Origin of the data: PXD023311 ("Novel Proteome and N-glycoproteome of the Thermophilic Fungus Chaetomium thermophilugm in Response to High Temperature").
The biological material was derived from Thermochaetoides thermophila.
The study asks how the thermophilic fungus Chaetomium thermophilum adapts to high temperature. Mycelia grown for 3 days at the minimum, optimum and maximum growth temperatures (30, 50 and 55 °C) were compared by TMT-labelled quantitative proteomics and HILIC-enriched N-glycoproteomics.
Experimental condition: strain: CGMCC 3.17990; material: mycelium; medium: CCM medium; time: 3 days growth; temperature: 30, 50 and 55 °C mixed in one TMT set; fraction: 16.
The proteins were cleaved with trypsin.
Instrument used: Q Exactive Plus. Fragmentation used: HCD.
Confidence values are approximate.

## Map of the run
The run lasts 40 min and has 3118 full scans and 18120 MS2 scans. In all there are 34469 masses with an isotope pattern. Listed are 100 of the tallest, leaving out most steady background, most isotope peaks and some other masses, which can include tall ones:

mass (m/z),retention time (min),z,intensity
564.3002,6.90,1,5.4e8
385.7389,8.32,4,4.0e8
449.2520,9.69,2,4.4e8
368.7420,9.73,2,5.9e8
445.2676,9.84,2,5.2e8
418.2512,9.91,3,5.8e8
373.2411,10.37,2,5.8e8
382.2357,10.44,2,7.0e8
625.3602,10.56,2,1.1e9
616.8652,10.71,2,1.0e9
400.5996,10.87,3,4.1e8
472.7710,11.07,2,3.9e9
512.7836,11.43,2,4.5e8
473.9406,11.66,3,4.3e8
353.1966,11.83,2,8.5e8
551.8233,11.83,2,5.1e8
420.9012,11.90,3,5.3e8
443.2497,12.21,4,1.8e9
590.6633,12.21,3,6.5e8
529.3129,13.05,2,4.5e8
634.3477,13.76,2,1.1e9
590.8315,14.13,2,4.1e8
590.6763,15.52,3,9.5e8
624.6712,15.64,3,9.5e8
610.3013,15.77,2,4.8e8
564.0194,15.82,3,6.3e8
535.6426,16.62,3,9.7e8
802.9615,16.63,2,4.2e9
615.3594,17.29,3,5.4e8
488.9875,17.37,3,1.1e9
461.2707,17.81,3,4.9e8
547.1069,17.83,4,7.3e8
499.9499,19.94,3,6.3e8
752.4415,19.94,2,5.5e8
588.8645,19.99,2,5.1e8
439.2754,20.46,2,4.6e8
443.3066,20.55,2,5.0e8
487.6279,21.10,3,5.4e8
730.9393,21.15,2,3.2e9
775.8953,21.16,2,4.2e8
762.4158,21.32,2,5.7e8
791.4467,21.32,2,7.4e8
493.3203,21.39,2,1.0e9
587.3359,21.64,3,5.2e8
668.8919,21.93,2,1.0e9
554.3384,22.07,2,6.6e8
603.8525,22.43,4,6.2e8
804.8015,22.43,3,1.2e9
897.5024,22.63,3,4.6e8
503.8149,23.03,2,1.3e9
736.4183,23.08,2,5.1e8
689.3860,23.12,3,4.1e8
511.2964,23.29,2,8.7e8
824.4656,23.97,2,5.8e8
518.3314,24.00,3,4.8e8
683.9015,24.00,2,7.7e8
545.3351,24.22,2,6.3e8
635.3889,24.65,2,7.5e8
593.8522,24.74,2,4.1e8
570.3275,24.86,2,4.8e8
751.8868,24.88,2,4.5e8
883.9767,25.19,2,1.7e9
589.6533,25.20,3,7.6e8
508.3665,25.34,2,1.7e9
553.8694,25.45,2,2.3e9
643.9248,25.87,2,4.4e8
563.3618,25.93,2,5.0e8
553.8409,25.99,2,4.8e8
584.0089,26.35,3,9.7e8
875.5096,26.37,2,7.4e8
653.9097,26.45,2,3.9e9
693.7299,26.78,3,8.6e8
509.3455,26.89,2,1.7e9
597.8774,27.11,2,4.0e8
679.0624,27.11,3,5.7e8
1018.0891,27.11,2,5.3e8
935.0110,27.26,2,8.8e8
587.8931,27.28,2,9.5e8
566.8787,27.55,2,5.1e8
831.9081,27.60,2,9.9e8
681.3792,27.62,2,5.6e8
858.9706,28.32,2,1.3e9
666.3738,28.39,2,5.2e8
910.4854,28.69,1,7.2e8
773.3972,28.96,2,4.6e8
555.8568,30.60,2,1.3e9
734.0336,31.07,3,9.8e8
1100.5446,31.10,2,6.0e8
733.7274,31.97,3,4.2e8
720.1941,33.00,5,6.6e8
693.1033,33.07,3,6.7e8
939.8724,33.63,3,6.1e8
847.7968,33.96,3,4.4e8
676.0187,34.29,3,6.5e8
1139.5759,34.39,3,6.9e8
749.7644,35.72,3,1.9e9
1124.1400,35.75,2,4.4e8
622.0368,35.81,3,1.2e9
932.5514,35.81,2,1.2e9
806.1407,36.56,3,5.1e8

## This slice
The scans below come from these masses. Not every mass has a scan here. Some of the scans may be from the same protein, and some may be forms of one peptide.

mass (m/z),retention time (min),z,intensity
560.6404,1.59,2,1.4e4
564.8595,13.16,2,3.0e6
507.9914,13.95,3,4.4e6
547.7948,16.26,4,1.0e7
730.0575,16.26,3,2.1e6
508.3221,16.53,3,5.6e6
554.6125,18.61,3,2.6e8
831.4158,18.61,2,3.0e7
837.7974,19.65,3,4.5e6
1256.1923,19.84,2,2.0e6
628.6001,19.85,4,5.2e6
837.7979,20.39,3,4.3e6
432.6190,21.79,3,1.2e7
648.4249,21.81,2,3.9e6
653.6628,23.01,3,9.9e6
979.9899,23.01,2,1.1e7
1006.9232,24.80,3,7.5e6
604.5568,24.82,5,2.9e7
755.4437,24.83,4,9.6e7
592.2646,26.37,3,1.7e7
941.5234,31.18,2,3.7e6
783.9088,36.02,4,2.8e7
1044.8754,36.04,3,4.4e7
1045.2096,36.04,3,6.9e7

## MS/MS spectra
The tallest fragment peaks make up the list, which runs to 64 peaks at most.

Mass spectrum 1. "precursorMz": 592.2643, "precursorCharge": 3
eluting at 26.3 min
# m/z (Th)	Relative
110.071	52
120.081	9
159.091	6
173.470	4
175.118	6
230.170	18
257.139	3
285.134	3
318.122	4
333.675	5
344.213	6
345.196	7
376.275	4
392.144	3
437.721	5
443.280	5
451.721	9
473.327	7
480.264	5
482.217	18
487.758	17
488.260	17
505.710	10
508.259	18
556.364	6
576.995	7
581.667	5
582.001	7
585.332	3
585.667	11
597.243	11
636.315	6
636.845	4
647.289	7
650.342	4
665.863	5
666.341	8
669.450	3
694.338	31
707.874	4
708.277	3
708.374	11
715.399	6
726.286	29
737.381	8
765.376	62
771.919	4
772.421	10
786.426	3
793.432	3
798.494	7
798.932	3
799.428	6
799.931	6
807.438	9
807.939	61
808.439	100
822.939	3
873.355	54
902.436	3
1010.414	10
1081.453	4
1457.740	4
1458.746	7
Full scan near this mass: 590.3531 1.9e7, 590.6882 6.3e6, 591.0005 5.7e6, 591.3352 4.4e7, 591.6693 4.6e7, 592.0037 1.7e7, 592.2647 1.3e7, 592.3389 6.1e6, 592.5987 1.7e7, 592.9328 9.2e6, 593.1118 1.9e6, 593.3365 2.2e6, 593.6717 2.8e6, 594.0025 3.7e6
Ion assignments: 175.118: y1, 482.217: y3, 597.243: y4, 726.286: y5, 873.355: y6, 1010.414: y7, 505.710: y7++, 1081.453: y8, 345.196: b1, 508.259: b2, 694.338: b3, 765.376: b4, 902.436: b5, 451.721: b5++, 647.289: b8++, 318.122: y2-NH3, 708.277: y5-H2O, 480.264: a2, 666.341: a3, 737.381: a4, 257.139: internal-HF-CO, 285.134: internal-HF, 392.144: internal-FED, 110.071: imm. H, 120.081: imm. F, 159.091: imm. W, 230.170: tag ion
Peptide: [TMT6plex]-DYWAHFEDFC[Carbamidomethyl]R
Chance of being right: 0.99

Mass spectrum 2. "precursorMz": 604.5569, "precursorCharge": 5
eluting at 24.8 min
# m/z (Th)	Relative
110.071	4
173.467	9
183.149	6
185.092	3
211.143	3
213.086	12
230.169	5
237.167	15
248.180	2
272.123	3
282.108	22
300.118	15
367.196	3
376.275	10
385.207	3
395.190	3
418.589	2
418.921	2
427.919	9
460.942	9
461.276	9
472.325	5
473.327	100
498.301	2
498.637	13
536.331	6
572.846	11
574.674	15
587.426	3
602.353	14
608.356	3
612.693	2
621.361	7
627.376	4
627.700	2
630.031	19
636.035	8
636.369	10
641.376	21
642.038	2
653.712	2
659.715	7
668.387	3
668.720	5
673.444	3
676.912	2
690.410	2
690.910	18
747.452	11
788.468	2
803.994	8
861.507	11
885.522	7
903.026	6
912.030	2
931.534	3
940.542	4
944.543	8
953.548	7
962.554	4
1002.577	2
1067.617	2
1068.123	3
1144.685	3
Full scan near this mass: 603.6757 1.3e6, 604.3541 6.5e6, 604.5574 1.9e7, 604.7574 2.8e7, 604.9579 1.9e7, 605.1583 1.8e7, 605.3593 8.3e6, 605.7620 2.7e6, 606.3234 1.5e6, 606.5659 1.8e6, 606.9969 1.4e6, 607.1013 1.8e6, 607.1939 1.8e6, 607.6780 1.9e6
Ion assignments: 376.275: y1, 473.327: y2, 237.167: y2++, 673.444: y4, 788.468: y5, 885.522: y6, 668.387: y16+++, 587.426: b1, 1144.685: b6, 572.846: b6++, 641.376: b7++, 427.919: b7+++, 690.910: b8++, 460.942: b8+++, 747.452: b9++, 498.637: b9+++, 803.994: b10++, 536.331: b10+++, 861.507: b11++, 574.674: b11+++, 912.030: b12++, 608.356: b12+++, 962.554: b13++, 642.038: b13+++, 1067.617: b15++, 903.026: b12-H2O++, 953.548: b13-H2O++, 183.149: internal-PL-CO, 185.092: internal-PD-CO, 211.143: internal-PL, 213.086: internal-PD, 282.108: internal-PDS-H2O, 300.118: internal-PDS, 110.071: imm. H, 230.169: tag ion, 461.276: b8+++ isotope, 668.720: y16+++ isotope, 1068.123: b15++ isotope
Peptide: [TMT6plex]-K[TMT6plex]PAFNQHVLLDTTPLPDSIPK[TMT6plex]
Chance of being right: 0.99

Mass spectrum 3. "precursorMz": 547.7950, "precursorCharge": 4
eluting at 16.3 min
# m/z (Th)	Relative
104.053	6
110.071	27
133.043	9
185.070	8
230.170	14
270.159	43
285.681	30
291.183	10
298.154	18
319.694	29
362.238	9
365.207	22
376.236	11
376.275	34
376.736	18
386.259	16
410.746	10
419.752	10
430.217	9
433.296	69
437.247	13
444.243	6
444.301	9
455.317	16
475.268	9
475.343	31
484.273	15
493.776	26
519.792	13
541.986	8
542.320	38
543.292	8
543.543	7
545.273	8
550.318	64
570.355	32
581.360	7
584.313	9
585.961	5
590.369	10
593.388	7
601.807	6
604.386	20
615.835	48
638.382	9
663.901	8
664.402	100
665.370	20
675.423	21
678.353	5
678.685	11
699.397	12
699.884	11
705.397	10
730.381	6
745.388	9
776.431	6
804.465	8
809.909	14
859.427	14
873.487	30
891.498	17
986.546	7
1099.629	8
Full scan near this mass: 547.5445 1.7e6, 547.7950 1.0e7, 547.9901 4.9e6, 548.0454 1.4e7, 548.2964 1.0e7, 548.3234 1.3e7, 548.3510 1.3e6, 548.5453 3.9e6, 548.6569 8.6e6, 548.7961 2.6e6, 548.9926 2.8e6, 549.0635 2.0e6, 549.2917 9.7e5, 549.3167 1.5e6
Ion assignments: 376.275: y1, 433.296: y2, 570.355: y3, 285.681: y3++, 699.397: y4, 859.427: y5, 430.217: y5++, 545.273: y7++, 601.807: y8++, 730.381: y11++, 365.207: b4++, 444.243: b6++, 986.546: b7, 493.776: b7++, 1099.629: b8, 550.318: b8++, 615.835: b9++, 665.370: b10++, 745.388: b11++, 809.909: b12++, 585.961: b13+++, 543.292: parent-H2O++++, 543.543: parent-NH3++++, 104.053: imm. M, 110.071: imm. H, 133.043: imm. C(cam), 230.170: tag ion
Peptide: [TMT6plex]-RVEDGTVLMVC[Carbamidomethyl]EHGK[TMT6plex]
Chance of being right: 0.99

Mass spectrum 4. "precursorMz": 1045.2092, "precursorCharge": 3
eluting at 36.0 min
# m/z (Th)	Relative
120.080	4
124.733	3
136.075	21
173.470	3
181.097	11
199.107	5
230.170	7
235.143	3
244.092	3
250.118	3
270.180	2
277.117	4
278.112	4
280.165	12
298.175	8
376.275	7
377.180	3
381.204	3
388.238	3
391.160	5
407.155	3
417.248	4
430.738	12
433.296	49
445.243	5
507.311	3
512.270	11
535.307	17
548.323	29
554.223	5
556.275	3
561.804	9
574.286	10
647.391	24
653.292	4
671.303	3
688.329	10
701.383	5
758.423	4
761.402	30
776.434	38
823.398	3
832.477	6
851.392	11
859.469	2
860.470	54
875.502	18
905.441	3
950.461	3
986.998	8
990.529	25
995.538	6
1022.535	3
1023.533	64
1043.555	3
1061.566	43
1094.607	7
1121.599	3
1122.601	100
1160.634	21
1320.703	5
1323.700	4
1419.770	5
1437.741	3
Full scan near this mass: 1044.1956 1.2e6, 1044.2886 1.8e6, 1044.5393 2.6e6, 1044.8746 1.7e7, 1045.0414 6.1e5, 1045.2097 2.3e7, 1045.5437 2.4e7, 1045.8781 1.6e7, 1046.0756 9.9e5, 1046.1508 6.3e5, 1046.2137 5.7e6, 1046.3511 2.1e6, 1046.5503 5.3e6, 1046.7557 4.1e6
Ion assignments: 376.275: y1, 433.296: y2, 548.323: y3, 647.391: y4, 776.434: y5, 875.502: y6, 990.529: y7, 1061.566: y8, 1160.634: y9, 1323.700: y10, 1437.741: y11, 388.238: b2, 535.307: b3, 761.402: b5, 860.470: b6, 1023.533: b7, 1122.601: b8, 1320.703: b10, 1419.770: b11, 758.423: y5-H2O, 1043.555: y8-H2O, 507.311: a3, 832.477: a6, 995.538: a7, 1094.607: a8, 181.097: internal-PT-H2O, 199.107: internal-PT, 244.092: internal-EN, 250.118: internal-NY-CO, 277.117: internal-FE, 278.112: internal-NY, 280.165: internal-VPT-H2O, 298.175: internal-VPT, 377.180: internal-NYV, 391.160: internal-FEN, 407.155: internal-ENY, 445.243: internal-PTVF, 554.223: internal-FENY, 574.286: internal-PTVFE, 688.329: internal-PTVFEN, 120.080: imm. F, 136.075: imm. Y, 230.170: tag ion
Peptide: [TMT6plex]-GTFPEVYVPTVFENYVADVEVDGK[TMT6plex] picked at isotope +1
Chance of being right: 0.99

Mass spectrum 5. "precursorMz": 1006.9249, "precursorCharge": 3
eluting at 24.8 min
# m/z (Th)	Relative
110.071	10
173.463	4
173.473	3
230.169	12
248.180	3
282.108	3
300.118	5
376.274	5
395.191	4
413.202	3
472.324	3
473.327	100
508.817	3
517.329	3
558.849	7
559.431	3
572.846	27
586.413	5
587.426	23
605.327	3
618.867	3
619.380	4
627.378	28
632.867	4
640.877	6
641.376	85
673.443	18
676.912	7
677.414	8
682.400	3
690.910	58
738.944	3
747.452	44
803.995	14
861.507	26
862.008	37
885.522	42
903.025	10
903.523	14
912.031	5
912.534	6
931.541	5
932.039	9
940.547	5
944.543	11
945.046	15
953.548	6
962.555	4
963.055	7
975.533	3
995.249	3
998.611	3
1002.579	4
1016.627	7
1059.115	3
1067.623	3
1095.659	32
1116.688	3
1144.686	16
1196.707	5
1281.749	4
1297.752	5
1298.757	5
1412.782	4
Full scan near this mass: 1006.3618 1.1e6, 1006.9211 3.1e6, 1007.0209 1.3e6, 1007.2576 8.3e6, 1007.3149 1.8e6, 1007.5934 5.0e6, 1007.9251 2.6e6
The same neutral mass as scan 2, at another charge and at about the same time. Shared peaks include that scan's b11++, b12++, b13++, b15++, y1, y2, y4 and y6.
Ion assignments: 376.274: y1, 473.327: y2, 586.413: y3, 673.443: y4, 885.522: y6, 998.611: y7, 1095.659: y8, 1196.707: y9, 1297.752: y10, 1412.782: y11, 587.426: b1, 1016.627: b5, 508.817: b5++, 1144.686: b6, 572.846: b6++, 1281.749: b7, 641.376: b7++, 690.910: b8++, 747.452: b9++, 803.995: b10++, 861.507: b11++, 912.031: b12++, 962.555: b13++, 1067.623: b15++, 632.867: b7-NH3++, 682.400: b8-NH3++, 738.944: b9-NH3++, 903.025: b12-H2O++, 903.523: b12-NH3++, 953.548: b13-H2O++, 559.431: a1, 1116.688: a6, 282.108: internal-PDS-H2O, 300.118: internal-PDS, 413.202: internal-LPDS, 110.071: imm. H, 230.169: tag ion, 862.008: b11++ isotope, 912.534: b12++ isotope, 963.055: b13++ isotope, 1298.757: y10 isotope
Peptide: [TMT6plex]-K[TMT6plex]PAFNQHVLLDTTPLPDSIPK[TMT6plex]
Chance of being right: 0.99

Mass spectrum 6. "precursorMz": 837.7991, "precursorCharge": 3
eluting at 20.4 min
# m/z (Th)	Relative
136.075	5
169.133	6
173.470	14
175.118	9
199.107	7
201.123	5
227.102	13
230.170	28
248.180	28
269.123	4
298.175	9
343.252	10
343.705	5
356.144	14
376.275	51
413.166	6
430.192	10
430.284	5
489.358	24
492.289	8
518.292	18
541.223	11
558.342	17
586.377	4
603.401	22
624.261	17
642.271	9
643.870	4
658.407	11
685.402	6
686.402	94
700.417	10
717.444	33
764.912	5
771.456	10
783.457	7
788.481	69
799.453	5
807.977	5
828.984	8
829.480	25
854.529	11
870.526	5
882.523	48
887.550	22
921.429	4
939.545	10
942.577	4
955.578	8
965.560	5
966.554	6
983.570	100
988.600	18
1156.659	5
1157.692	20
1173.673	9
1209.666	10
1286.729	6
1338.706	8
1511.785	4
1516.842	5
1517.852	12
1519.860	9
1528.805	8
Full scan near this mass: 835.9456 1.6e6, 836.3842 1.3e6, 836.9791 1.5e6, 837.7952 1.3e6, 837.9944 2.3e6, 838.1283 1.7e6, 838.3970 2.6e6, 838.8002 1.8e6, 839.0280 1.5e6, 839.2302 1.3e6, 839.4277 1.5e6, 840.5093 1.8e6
Ion assignments: 376.275: y1, 489.358: y2, 603.401: y3, 717.444: y4, 788.481: y5, 887.550: y6, 988.600: y7, 1173.673: y9, 1528.805: y12, 764.912: y12++, 343.252: b1, 430.284: b2, 558.342: b3, 686.402: b4, 783.457: b5, 882.523: b6, 983.570: b7, 1209.666: b9, 1338.706: b10, 586.377: y3-NH3, 700.417: y4-NH3, 771.456: y5-NH3, 870.526: y6-NH3, 1156.659: y9-NH3, 1511.785: y12-NH3, 965.560: b7-H2O, 658.407: a4, 854.529: a6, 955.578: a7, 199.107: internal-TP, 201.123: internal-VT, 227.102: internal-PE, 298.175: internal-PVT, 356.144: internal-PEQ[Deamidated], 413.166: internal-PEQ[Deamidated]G, 541.223: internal-PEQ[Deamidated]GQ, 642.271: internal-PEQ[Deamidated]GQT, 230.170: tag ion
Peptide: [TMT6plex]-ISQQPVTPEQ[Deamidated]GQTVANNIK[TMT6plex]
Chance of being right: 0.95

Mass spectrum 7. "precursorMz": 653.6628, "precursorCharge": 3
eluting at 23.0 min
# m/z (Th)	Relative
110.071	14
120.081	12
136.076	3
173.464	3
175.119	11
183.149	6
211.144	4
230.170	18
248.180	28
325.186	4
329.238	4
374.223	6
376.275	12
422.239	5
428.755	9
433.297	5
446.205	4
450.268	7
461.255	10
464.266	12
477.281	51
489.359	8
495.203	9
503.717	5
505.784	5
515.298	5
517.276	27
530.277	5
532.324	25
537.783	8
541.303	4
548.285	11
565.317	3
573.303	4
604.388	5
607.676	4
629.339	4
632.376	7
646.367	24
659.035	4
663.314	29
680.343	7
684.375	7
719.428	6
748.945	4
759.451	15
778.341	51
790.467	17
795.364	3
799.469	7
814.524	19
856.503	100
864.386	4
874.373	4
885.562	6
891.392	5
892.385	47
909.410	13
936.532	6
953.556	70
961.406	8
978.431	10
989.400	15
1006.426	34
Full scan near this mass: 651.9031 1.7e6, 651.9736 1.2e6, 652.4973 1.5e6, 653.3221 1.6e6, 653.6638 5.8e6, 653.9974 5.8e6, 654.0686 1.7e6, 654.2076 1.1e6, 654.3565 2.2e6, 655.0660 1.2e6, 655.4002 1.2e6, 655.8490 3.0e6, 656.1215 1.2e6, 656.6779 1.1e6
Ion assignments: 175.119: y1, 532.324: y4, 646.367: y5, 759.451: y6, 856.503: y7, 428.755: y7++, 953.556: y8, 477.281: y8++, 374.223: b2, 461.255: b3, 548.285: b4, 663.314: b5, 778.341: b6, 892.385: b7, 1006.426: b8, 515.298: y4-NH3, 629.339: y5-NH3, 936.532: y8-NH3, 530.277: b4-H2O, 874.373: b7-H2O, 989.400: b8-NH3, 864.386: a7, 978.431: a8, 183.149: internal-PI-CO, 211.144: internal-PI, 325.186: internal-PIN, 422.239: internal-NPPI, 120.081: imm. F, 230.170: tag ion
Peptide: [TMT6plex]-GSSSDDNNPPINPFIR
Chance of being right: 0.99

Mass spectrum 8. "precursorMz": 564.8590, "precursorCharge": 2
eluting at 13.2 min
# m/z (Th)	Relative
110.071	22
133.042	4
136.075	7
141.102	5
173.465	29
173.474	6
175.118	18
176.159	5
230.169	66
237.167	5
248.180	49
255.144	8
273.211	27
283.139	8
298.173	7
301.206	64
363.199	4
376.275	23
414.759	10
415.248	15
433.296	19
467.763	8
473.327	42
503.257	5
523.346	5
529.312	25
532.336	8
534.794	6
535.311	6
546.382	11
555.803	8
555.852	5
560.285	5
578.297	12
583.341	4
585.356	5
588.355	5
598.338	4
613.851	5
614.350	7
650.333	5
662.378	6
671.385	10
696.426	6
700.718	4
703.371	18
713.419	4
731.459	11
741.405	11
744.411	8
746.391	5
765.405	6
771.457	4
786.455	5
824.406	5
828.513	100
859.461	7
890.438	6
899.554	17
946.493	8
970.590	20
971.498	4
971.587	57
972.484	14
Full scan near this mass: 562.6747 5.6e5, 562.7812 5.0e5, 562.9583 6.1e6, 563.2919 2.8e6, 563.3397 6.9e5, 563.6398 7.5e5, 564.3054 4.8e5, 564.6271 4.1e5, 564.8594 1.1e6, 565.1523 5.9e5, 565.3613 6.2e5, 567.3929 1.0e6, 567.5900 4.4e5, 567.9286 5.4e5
Ion assignments: 376.275: y1, 433.296: y2, 546.382: y3, 731.459: y5, 828.513: y6, 414.759: y6++, 301.206: b1, 583.341: b4, 696.426: b5, 273.211: a1, 555.852: parent-H2O++, 283.139: internal-PGQ, 230.169: tag ion
Peptide: [TMT6plex]-APGQLGK[TMT6plex]
Chance of being right: 0.95

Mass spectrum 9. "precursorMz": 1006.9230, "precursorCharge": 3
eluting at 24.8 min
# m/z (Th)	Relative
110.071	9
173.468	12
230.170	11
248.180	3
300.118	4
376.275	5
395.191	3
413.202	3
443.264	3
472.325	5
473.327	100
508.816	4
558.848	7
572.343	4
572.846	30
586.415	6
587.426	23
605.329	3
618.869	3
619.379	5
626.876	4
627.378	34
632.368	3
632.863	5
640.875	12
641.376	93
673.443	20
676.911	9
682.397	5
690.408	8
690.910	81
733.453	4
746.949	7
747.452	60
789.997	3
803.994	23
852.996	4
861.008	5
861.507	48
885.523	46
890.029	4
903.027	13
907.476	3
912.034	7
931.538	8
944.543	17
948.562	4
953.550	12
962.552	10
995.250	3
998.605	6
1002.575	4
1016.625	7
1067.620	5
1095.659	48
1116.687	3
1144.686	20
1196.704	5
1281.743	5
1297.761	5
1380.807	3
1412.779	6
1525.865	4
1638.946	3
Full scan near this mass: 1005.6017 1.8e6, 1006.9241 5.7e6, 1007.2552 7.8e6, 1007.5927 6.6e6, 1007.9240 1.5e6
Same neutral mass as scan 2, at another charge and at about the same time. Recurring here: scan 2's b11++, b12++, b13++, b15++, y1, y2, y4 and y6.
Ion assignments: 376.275: y1, 473.327: y2, 586.415: y3, 673.443: y4, 885.523: y6, 443.264: y6++, 998.605: y7, 1095.659: y8, 1196.704: y9, 1297.761: y10, 1412.779: y11, 1525.865: y12, 1638.946: y13, 587.426: b1, 1016.625: b5, 508.816: b5++, 1144.686: b6, 572.846: b6++, 1281.743: b7, 641.376: b7++, 1380.807: b8, 690.910: b8++, 747.452: b9++, 803.994: b10++, 861.507: b11++, 912.034: b12++, 962.552: b13++, 1067.620: b15++, 632.368: b7-H2O++, 632.863: b7-NH3++, 682.397: b8-NH3++, 852.996: b11-NH3++, 903.027: b12-H2O++, 953.550: b13-H2O++, 1002.575: b14-NH3++, 1116.687: a6, 300.118: internal-PDS, 413.202: internal-LPDS, 110.071: imm. H, 230.170: tag ion
Peptide: [TMT6plex]-K[TMT6plex]PAFNQHVLLDTTPLPDSIPK[TMT6plex]
Chance of being right: 0.99

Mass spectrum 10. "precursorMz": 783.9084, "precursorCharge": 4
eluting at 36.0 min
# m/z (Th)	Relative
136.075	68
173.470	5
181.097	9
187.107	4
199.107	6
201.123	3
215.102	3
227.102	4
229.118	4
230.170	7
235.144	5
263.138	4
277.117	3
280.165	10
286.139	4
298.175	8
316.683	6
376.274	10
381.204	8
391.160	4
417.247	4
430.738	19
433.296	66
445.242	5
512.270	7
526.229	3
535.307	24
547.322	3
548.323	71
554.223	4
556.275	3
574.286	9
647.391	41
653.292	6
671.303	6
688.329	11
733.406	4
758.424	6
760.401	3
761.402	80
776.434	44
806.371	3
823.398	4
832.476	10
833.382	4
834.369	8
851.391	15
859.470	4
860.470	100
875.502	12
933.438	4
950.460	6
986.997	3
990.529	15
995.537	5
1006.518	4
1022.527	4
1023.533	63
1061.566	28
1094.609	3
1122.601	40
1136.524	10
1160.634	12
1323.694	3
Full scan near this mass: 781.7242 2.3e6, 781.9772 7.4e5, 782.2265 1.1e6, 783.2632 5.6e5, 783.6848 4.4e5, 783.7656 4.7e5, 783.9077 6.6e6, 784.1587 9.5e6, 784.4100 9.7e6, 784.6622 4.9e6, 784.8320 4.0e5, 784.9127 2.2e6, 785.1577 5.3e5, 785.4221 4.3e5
Ion assignments: 376.274: y1, 433.296: y2, 548.323: y3, 647.391: y4, 776.434: y5, 875.502: y6, 990.529: y7, 1061.566: y8, 1160.634: y9, 1323.694: y10, 535.307: b3, 761.402: b5, 860.470: b6, 1023.533: b7, 1122.601: b8, 758.424: y5-H2O, 733.406: a5, 832.476: a6, 995.537: a7, 1094.609: a8, 181.097: internal-PT-H2O, 187.107: internal-DV-CO, 199.107: internal-PT, 201.123: internal-TV, 215.102: internal-DV, 227.102: internal-PE, 229.118: internal-EV, 235.144: internal-VY-CO, 263.138: internal-VY, 277.117: internal-FE, 280.165: internal-VPT-H2O, 286.139: internal-VAD, 298.175: internal-VPT, 391.160: internal-FEN, 445.242: internal-PTVF, 554.223: internal-FENY, 574.286: internal-PTVFE, 688.329: internal-PTVFEN, 136.075: imm. Y, 230.170: tag ion
Peptide: [TMT6plex]-GTFPEVYVPTVFENYVADVEVDGK[TMT6plex]
Chance of being right: 0.99

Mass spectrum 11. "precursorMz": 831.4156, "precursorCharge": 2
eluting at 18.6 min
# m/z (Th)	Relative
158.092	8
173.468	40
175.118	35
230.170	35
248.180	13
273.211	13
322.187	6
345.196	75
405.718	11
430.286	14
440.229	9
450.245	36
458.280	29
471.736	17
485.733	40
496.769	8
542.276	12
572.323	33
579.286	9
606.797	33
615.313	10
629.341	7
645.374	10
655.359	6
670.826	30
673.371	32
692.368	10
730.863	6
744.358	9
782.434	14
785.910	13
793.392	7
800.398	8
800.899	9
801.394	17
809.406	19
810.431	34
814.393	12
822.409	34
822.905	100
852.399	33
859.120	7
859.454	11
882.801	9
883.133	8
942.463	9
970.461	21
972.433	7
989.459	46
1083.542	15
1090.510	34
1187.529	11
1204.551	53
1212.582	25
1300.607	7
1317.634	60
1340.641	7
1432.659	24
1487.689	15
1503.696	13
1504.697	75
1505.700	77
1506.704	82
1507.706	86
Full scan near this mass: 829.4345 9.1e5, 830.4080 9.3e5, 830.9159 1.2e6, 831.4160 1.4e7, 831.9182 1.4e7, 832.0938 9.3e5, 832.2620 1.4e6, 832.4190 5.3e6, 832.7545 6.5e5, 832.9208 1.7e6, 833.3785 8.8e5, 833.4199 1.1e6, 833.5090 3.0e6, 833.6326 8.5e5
Ion assignments: 175.118: y1, 322.187: y2, 450.245: y3, 579.286: y4, 692.368: y5, 852.399: y6, 989.459: y7, 1090.510: y8, 1204.551: y9, 1317.634: y10, 345.196: b1, 458.280: b2, 572.323: b3, 673.371: b4, 810.431: b5, 405.718: b5++, 970.461: b6, 485.733: b6++, 1083.542: b7, 542.276: b7++, 1212.582: b8, 606.797: b8++, 1340.641: b9, 670.826: b9++, 744.358: b10++, 158.092: y1-NH3, 972.433: y7-NH3, 1187.529: y9-NH3, 1300.607: y10-NH3, 655.359: b4-H2O, 430.286: a2, 645.374: a4, 782.434: a5, 942.463: a6, 822.409: parent-H2O++, 822.905: parent-NH3++, 230.170: tag ion
Peptide: [TMT6plex]-DINTHC[Carbamidomethyl]LEQFR
Chance of being right: 0.99

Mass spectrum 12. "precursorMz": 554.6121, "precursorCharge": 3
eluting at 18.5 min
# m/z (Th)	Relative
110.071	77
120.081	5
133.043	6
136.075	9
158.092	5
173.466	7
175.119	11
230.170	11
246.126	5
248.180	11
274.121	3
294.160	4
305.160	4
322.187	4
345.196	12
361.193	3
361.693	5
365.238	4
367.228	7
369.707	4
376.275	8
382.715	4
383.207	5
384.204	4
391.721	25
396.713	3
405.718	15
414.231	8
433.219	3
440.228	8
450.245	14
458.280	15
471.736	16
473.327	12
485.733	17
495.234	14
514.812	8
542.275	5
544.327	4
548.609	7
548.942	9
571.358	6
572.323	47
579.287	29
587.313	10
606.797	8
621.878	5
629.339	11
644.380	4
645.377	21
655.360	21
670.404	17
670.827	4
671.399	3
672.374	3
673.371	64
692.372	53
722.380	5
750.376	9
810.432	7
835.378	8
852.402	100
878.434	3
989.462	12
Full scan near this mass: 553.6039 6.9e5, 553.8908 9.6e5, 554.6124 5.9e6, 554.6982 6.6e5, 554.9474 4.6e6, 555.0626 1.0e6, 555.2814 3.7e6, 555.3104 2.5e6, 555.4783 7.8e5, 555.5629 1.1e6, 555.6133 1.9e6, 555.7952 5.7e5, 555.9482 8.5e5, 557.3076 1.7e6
Same neutral mass as scan 11, at another charge and at about the same time. The peaks in common include scan 11's b9++, y1, y2, y3, y4, y5, y6 and y7.
Ion assignments: 175.119: y1, 322.187: y2, 450.245: y3, 579.287: y4, 692.372: y5, 852.402: y6, 989.462: y7, 495.234: y7++, 345.196: b1, 458.280: b2, 572.323: b3, 673.371: b4, 810.432: b5, 405.718: b5++, 485.733: b6++, 542.275: b7++, 606.797: b8++, 670.827: b9++, 158.092: y1-NH3, 305.160: y2-NH3, 433.219: y3-NH3, 835.378: y6-NH3, 655.360: b4-H2O, 396.713: b5-H2O++, 544.327: a3, 645.377: a4, 548.609: parent-H2O+++, 548.942: parent-NH3+++, 246.126: internal-C[Carbamidomethyl]L-CO, 274.121: internal-C[Carbamidomethyl]L, 110.071: imm. H, 120.081: imm. F, 133.043: imm. C(cam), 230.170: tag ion
Peptide: [TMT6plex]-DINTHC[Carbamidomethyl]LEQFR
Chance of being right: 0.99

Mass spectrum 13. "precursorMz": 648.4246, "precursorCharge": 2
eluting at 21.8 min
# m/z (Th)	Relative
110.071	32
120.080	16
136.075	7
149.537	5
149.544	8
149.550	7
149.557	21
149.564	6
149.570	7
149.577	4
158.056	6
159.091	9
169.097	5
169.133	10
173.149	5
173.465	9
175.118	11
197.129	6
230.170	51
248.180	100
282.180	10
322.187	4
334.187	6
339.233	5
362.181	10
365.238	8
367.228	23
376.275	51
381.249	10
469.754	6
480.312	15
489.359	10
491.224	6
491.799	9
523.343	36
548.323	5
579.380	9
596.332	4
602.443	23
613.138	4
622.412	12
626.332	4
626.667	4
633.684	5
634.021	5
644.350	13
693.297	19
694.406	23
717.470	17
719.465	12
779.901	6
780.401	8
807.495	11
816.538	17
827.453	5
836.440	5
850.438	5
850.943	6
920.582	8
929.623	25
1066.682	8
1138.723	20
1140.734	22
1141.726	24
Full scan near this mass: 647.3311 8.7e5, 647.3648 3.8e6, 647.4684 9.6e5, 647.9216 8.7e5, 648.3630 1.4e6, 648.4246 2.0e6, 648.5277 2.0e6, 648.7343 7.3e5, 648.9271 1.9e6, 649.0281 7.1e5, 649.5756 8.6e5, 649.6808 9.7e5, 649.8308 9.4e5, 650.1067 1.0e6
Ion assignments: 376.275: y1, 489.359: y2, 602.443: y3, 717.470: y4, 816.538: y5, 929.623: y6, 367.228: b1, 480.312: b2, 579.380: b3, 694.406: b4, 807.495: b5, 920.582: b6, 339.233: a1, 110.071: imm. H, 230.170: tag ion
Peptide: [TMT6plex]-HLVDLIK[TMT6plex]
Chance of being right: 0.99

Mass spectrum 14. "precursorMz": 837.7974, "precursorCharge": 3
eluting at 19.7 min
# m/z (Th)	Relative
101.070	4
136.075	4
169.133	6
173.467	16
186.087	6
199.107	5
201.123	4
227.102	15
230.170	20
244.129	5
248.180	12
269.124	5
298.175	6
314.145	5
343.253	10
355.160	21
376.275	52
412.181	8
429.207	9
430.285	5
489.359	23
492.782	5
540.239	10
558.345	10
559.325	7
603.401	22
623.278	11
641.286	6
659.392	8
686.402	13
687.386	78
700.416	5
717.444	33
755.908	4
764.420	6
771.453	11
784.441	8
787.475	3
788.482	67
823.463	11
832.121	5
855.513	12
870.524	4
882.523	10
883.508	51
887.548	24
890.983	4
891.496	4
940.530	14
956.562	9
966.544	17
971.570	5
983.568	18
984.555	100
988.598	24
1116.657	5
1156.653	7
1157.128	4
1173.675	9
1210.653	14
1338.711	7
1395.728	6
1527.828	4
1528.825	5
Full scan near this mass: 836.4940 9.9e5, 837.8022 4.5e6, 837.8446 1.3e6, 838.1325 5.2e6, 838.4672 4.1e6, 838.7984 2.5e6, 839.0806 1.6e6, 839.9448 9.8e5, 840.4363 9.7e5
The same precursor as scan 6. A modification may sit on another residue here, which would move the fragments between the two sites. The peaks in common include that scan's y1, y2, y3, y4, y5, y6, y7 and y9.
Ion assignments: 376.275: y1, 489.359: y2, 603.401: y3, 717.444: y4, 788.482: y5, 887.548: y6, 988.598: y7, 1116.657: y8, 1173.675: y9, 1527.828: y12, 764.420: y12++, 343.253: b1, 430.285: b2, 558.345: b3, 687.386: b4, 784.441: b5, 883.508: b6, 984.555: b7, 1210.653: b9, 1338.711: b10, 1395.728: b11, 700.416: y4-NH3, 771.453: y5-NH3, 870.524: y6-NH3, 971.570: y7-NH3, 1156.653: y9-NH3, 755.908: y12-NH3++, 966.544: b7-H2O, 659.392: a4, 855.513: a6, 956.562: a7, 832.121: parent-NH3+++, 186.087: internal-QG, 199.107: internal-TP, 201.123: internal-VT, 227.102: internal-Q[Deamidated]P, 298.175: internal-PVT, 314.145: internal-QGQ, 355.160: internal-QQ[Deamidated]P, 412.181: internal-PEQG, 540.239: internal-PEQGQ, 641.286: internal-PEQGQT, 101.070: imm. Q, 230.170: tag ion, 1528.825: y12 isotope
Peptide: [TMT6plex]-ISQQ[Deamidated]PVTPEQGQTVANNIK[TMT6plex]
Chance of being right: 0.60
Lower-ranked matches: [TMT6plex]-ISQ[Deamidated]QPVTPEQGQTVANNIK[TMT6plex] (0.35)
Too few site-determining ions to place the modification firmly.

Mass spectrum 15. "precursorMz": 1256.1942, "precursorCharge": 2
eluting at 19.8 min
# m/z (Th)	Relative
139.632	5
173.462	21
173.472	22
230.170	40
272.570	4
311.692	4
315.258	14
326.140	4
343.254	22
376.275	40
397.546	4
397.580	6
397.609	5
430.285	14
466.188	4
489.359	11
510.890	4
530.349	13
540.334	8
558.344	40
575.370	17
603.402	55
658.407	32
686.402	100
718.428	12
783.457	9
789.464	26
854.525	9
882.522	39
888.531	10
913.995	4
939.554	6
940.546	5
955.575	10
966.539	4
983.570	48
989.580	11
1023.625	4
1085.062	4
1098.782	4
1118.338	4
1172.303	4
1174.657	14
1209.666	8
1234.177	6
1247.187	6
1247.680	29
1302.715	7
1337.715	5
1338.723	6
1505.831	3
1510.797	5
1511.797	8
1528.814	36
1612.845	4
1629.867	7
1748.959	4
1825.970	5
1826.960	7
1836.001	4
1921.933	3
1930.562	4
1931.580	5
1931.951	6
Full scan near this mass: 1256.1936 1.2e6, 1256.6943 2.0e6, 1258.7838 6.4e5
Same neutral mass as scan 6, in a different charge state. A modification may sit on another residue here, which would move the fragments between the two sites. The peaks in common include scan 6's b5, b6, b7, b9, y1, y2, y3 and y12.
Ion assignments: 376.275: y1, 489.359: y2, 603.402: y3, 718.428: y4, 789.464: y5, 888.531: y6, 989.580: y7, 1174.657: y9, 1302.715: y10, 1528.814: y12, 1629.867: y13, 1825.970: y15, 1085.062: y18++, 343.254: b1, 430.285: b2, 558.344: b3, 686.402: b4, 783.457: b5, 882.522: b6, 983.570: b7, 1209.666: b9, 1337.715: b10, 1510.797: y12-H2O, 1511.797: y12-NH3, 1612.845: y13-NH3, 540.334: b3-H2O, 966.539: b7-NH3, 315.258: a1, 530.349: a3, 658.407: a4, 854.525: a6, 955.575: a7, 1247.187: parent-H2O++, 1247.680: parent-NH3++, 230.170: tag ion, 1338.723: b10 isotope, 1826.960: y15 isotope
Peptide: [TMT6plex]-ISQQPVTPEQGQTVAN[Deamidated]NIK[TMT6plex]
Chance of being right: 0.99

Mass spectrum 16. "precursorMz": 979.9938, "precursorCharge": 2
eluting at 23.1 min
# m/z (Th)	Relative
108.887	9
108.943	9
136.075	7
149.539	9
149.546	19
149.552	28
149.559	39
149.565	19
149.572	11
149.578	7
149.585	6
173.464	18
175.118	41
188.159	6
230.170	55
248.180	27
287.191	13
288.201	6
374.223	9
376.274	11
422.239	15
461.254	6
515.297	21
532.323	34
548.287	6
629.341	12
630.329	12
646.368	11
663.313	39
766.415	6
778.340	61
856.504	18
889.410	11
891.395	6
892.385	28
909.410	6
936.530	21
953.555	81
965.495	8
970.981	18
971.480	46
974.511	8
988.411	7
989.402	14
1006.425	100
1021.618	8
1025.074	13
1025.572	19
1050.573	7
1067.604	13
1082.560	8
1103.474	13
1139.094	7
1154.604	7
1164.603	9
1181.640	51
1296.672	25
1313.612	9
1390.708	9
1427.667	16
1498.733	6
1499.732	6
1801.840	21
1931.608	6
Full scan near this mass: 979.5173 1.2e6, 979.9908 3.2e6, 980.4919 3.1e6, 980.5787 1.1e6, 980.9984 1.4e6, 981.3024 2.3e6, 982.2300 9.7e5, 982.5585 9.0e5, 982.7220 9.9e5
Same neutral mass as scan 7, at another charge and at about the same time. The peaks in common include scan 7's b6, b7, b8, y1, y4, y5, y7 and y8.
Ion assignments: 175.118: y1, 288.201: y2, 532.323: y4, 646.368: y5, 856.504: y7, 953.555: y8, 1067.604: y9, 1181.640: y10, 1296.672: y11, 1498.733: y13, 287.191: b1, 374.223: b2, 461.254: b3, 548.287: b4, 663.313: b5, 778.340: b6, 892.385: b7, 1006.425: b8, 1103.474: b9, 1313.612: b11, 1427.667: b12, 515.297: y4-NH3, 629.341: y5-NH3, 936.530: y8-NH3, 1050.573: y9-NH3, 1164.603: y10-NH3, 988.411: b8-H2O, 989.402: b8-NH3, 970.981: parent-H2O++, 971.480: parent-NH3++, 422.239: internal-NPPI, 230.170: tag ion, 1499.732: y13 isotope
Peptide: [TMT6plex]-GSSSDDNNPPINPFIR
Chance of being right: 0.99

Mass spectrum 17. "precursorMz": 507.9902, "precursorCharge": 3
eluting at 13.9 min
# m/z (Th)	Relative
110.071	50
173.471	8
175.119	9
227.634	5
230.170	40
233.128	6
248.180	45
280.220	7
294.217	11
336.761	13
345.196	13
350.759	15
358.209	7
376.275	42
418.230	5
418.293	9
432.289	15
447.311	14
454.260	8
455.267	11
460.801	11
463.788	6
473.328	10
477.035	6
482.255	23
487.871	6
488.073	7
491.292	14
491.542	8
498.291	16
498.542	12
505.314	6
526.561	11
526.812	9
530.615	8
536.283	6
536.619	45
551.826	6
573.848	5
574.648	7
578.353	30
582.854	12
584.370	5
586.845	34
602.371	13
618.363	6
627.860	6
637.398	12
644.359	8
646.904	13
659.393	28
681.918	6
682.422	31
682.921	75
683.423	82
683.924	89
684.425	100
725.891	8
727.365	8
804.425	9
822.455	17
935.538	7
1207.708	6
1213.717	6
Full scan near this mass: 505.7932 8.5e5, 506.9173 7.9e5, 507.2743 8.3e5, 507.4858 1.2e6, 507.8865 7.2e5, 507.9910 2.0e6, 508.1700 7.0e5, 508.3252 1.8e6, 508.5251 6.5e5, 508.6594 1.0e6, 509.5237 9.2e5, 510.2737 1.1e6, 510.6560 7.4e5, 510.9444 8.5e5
Ion assignments: 376.275: y1, 505.314: y2, 602.371: y3, 659.393: y4, 822.455: y5, 935.538: y6, 294.217: b1++, 350.759: b2++, 432.289: b3++, 460.801: b4++, 573.848: b6++, 230.170: tag ion
Peptide: [TMT6plex]-K[TMT6plex]IYGPEK[TMT6plex]
Chance of being right: 0.99

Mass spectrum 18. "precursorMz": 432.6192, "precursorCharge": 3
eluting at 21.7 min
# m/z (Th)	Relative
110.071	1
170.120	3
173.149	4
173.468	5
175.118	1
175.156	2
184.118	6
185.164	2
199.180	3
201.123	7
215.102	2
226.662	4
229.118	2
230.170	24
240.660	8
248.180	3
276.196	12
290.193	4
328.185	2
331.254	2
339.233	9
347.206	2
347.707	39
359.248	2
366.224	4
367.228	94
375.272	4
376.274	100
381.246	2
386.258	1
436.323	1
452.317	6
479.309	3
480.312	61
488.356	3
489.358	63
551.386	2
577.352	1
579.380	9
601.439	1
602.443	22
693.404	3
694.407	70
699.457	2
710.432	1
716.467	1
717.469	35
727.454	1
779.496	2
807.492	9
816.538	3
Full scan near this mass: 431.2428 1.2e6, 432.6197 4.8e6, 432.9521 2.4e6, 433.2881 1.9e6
Same neutral mass as scan 13, at another charge and at about the same time. Recurring here: that scan's b3, b4, b5, y1, y2, y3, y4 and y5.
Ion assignments: 376.274: y1, 489.358: y2, 602.443: y3, 717.469: y4, 816.538: y5, 367.228: b1, 184.118: b1++, 480.312: b2, 240.660: b2++, 579.380: b3, 290.193: b3++, 694.407: b4, 347.707: b4++, 807.492: b5, 359.248: y1-NH3, 699.457: y4-H2O, 339.233: a1, 452.317: a2, 551.386: a3, 779.496: a5, 201.123: internal-DL-CO, 215.102: internal-VD, 229.118: internal-DL, 328.185: internal-LVD, 110.071: imm. H, 230.170: tag ion
Peptide: [TMT6plex]-HLVDLIK[TMT6plex]
Chance of being right: 0.99

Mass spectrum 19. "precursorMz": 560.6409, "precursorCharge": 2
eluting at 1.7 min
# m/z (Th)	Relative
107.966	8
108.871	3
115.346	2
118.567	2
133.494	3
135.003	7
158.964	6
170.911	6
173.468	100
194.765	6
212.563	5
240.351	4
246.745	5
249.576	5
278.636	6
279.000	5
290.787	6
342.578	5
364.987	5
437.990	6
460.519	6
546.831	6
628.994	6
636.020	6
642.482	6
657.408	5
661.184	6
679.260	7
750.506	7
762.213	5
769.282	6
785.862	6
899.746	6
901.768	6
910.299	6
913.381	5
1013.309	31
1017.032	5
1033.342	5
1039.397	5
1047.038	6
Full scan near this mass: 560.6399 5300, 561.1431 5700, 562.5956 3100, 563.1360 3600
Ion assignments: no ion series assigned
Peptide: no reliable match

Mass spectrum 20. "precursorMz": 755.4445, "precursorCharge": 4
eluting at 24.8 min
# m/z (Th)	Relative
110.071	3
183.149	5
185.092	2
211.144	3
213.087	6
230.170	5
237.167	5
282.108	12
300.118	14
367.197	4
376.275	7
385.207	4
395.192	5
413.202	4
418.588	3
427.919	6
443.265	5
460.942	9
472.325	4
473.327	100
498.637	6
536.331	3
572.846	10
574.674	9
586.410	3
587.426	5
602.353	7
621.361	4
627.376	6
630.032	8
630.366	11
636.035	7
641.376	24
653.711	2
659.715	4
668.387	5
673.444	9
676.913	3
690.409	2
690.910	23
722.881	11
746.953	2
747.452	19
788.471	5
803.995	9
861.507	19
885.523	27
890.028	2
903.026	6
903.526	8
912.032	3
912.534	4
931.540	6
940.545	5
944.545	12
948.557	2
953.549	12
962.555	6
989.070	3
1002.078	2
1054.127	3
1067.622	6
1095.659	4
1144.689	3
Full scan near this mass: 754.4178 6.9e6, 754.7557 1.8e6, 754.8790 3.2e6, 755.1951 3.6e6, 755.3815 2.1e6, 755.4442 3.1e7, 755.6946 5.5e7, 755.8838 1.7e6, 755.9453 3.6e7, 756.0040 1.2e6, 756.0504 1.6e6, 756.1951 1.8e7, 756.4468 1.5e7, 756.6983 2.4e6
The same neutral mass as scan 2, in a different charge state and at about the same time. Recurring here: that scan's b15++, y1, y2, y2++, y4, y5, y6 and y16+++.
Ion assignments: 376.275: y1, 473.327: y2, 237.167: y2++, 586.410: y3, 673.444: y4, 788.471: y5, 885.523: y6, 443.265: y6++, 1095.659: y8, 1002.078: y16++, 668.387: y16+++, 587.426: b1, 1144.689: b6, 572.846: b6++, 641.376: b7++, 427.919: b7+++, 690.910: b8++, 460.942: b8+++, 747.452: b9++, 498.637: b9+++, 803.995: b10++, 536.331: b10+++, 861.507: b11++, 574.674: b11+++, 912.032: b12++, 962.555: b13++, 1067.622: b15++, 903.026: b12-H2O++, 903.526: b12-NH3++, 953.549: b13-H2O++, 183.149: internal-PL-CO, 185.092: internal-PD-CO, 211.144: internal-PL, 213.087: internal-PD, 282.108: internal-PDS-H2O, 300.118: internal-PDS, 413.202: internal-LPDS, 110.071: imm. H, 230.170: tag ion, 912.534: b12++ isotope
Peptide: [TMT6plex]-K[TMT6plex]PAFNQHVLLDTTPLPDSIPK[TMT6plex]
Chance of being right: 0.99

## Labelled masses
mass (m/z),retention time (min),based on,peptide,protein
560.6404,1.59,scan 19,not assigned,-
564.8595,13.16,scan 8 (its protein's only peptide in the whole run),[TMT6plex]-APGQLGK[TMT6plex],Uncharacterized protein (G0S949) (rests on one peptide)
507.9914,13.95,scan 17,[TMT6plex]-K[TMT6plex]IYGPEK[TMT6plex],Putative paired amphipathic helix protein (G0SBV5)
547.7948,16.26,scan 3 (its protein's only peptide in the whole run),[TMT6plex]-RVEDGTVLMVC[Carbamidomethyl]EHGK[TMT6plex],Thioesterase domain-containing protein (G0S3R1) (rests on one peptide)
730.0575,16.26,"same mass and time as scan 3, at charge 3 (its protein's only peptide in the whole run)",[TMT6plex]-RVEDGTVLMVC[Carbamidomethyl]EHGK[TMT6plex],Thioesterase domain-containing protein (G0S3R1) (rests on one peptide)
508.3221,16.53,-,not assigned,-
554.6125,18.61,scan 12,[TMT6plex]-DINTHC[Carbamidomethyl]LEQFR,NADH-ubiquinone oxidoreductase (G0S0R3)
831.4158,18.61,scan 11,[TMT6plex]-DINTHC[Carbamidomethyl]LEQFR,NADH-ubiquinone oxidoreductase (G0S0R3)
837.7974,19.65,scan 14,[TMT6plex]-ISQQ[Deamidated]PVTPEQGQTVANNIK[TMT6plex] (site uncertain),GTP-binding protein rho1-like protein (G0S1H8)
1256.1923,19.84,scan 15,[TMT6plex]-ISQQPVTPEQGQTVAN[Deamidated]NIK[TMT6plex],GTP-binding protein rho1-like protein (G0S1H8)
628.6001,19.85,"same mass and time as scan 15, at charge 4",[TMT6plex]-ISQQPVTPEQGQTVAN[Deamidated]NIK[TMT6plex],GTP-binding protein rho1-like protein (G0S1H8)
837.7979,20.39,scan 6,[TMT6plex]-ISQQPVTPEQ[Deamidated]GQTVANNIK[TMT6plex],GTP-binding protein rho1-like protein (G0S1H8)
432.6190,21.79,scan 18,[TMT6plex]-HLVDLIK[TMT6plex],Putative paired amphipathic helix protein (G0SBV5)
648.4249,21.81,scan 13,[TMT6plex]-HLVDLIK[TMT6plex],Putative paired amphipathic helix protein (G0SBV5)
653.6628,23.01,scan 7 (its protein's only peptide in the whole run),[TMT6plex]-GSSSDDNNPPINPFIR,Uncharacterized protein (G0SHL3) (rests on one peptide)
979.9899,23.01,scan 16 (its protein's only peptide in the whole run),[TMT6plex]-GSSSDDNNPPINPFIR,Uncharacterized protein (G0SHL3) (rests on one peptide)
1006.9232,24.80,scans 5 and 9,[TMT6plex]-K[TMT6plex]PAFNQHVLLDTTPLPDSIPK[TMT6plex],NADH-ubiquinone oxidoreductase (G0S0R3)
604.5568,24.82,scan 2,[TMT6plex]-K[TMT6plex]PAFNQHVLLDTTPLPDSIPK[TMT6plex],NADH-ubiquinone oxidoreductase (G0S0R3)
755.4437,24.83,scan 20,[TMT6plex]-K[TMT6plex]PAFNQHVLLDTTPLPDSIPK[TMT6plex],NADH-ubiquinone oxidoreductase (G0S0R3)
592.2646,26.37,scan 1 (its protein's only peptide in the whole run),[TMT6plex]-DYWAHFEDFC[Carbamidomethyl]R,Endonuclease (G0SHB9) (rests on one peptide)
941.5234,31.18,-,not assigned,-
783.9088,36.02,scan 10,[TMT6plex]-GTFPEVYVPTVFENYVADVEVDGK[TMT6plex],GTP-binding protein rho1-like protein (G0S1H8)
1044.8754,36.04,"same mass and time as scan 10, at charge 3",[TMT6plex]-GTFPEVYVPTVFENYVADVEVDGK[TMT6plex],GTP-binding protein rho1-like protein (G0S1H8)
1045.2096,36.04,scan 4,[TMT6plex]-GTFPEVYVPTVFENYVADVEVDGK[TMT6plex] picked at isotope +1,GTP-binding protein rho1-like protein (G0S1H8)

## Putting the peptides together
- Scans 2, 5, 9, 11, 12 and 20: 2 peptides of NADH-ubiquinone oxidoreductase (CTHT_0010950, G0S0R3, Chaetomium thermophilum). These scans cover residues 5-25 and 86-96 of its 186 residues.
- Scans 4, 6, 10, 14 and 15: 2 peptides of GTP-binding protein rho1-like protein (CTHT_0013650, G0S1H8, Chaetomium thermophilum). These scans cover residues 29-52 and 135-153 of its 194 residues.
- Scans 13, 17 and 18: 2 peptides of Putative paired amphipathic helix protein (CTHT_0054930, G0SBV5, Chaetomium thermophilum). These scans cover residues 1071-1077 and 1149-1155 of its 1974 residues.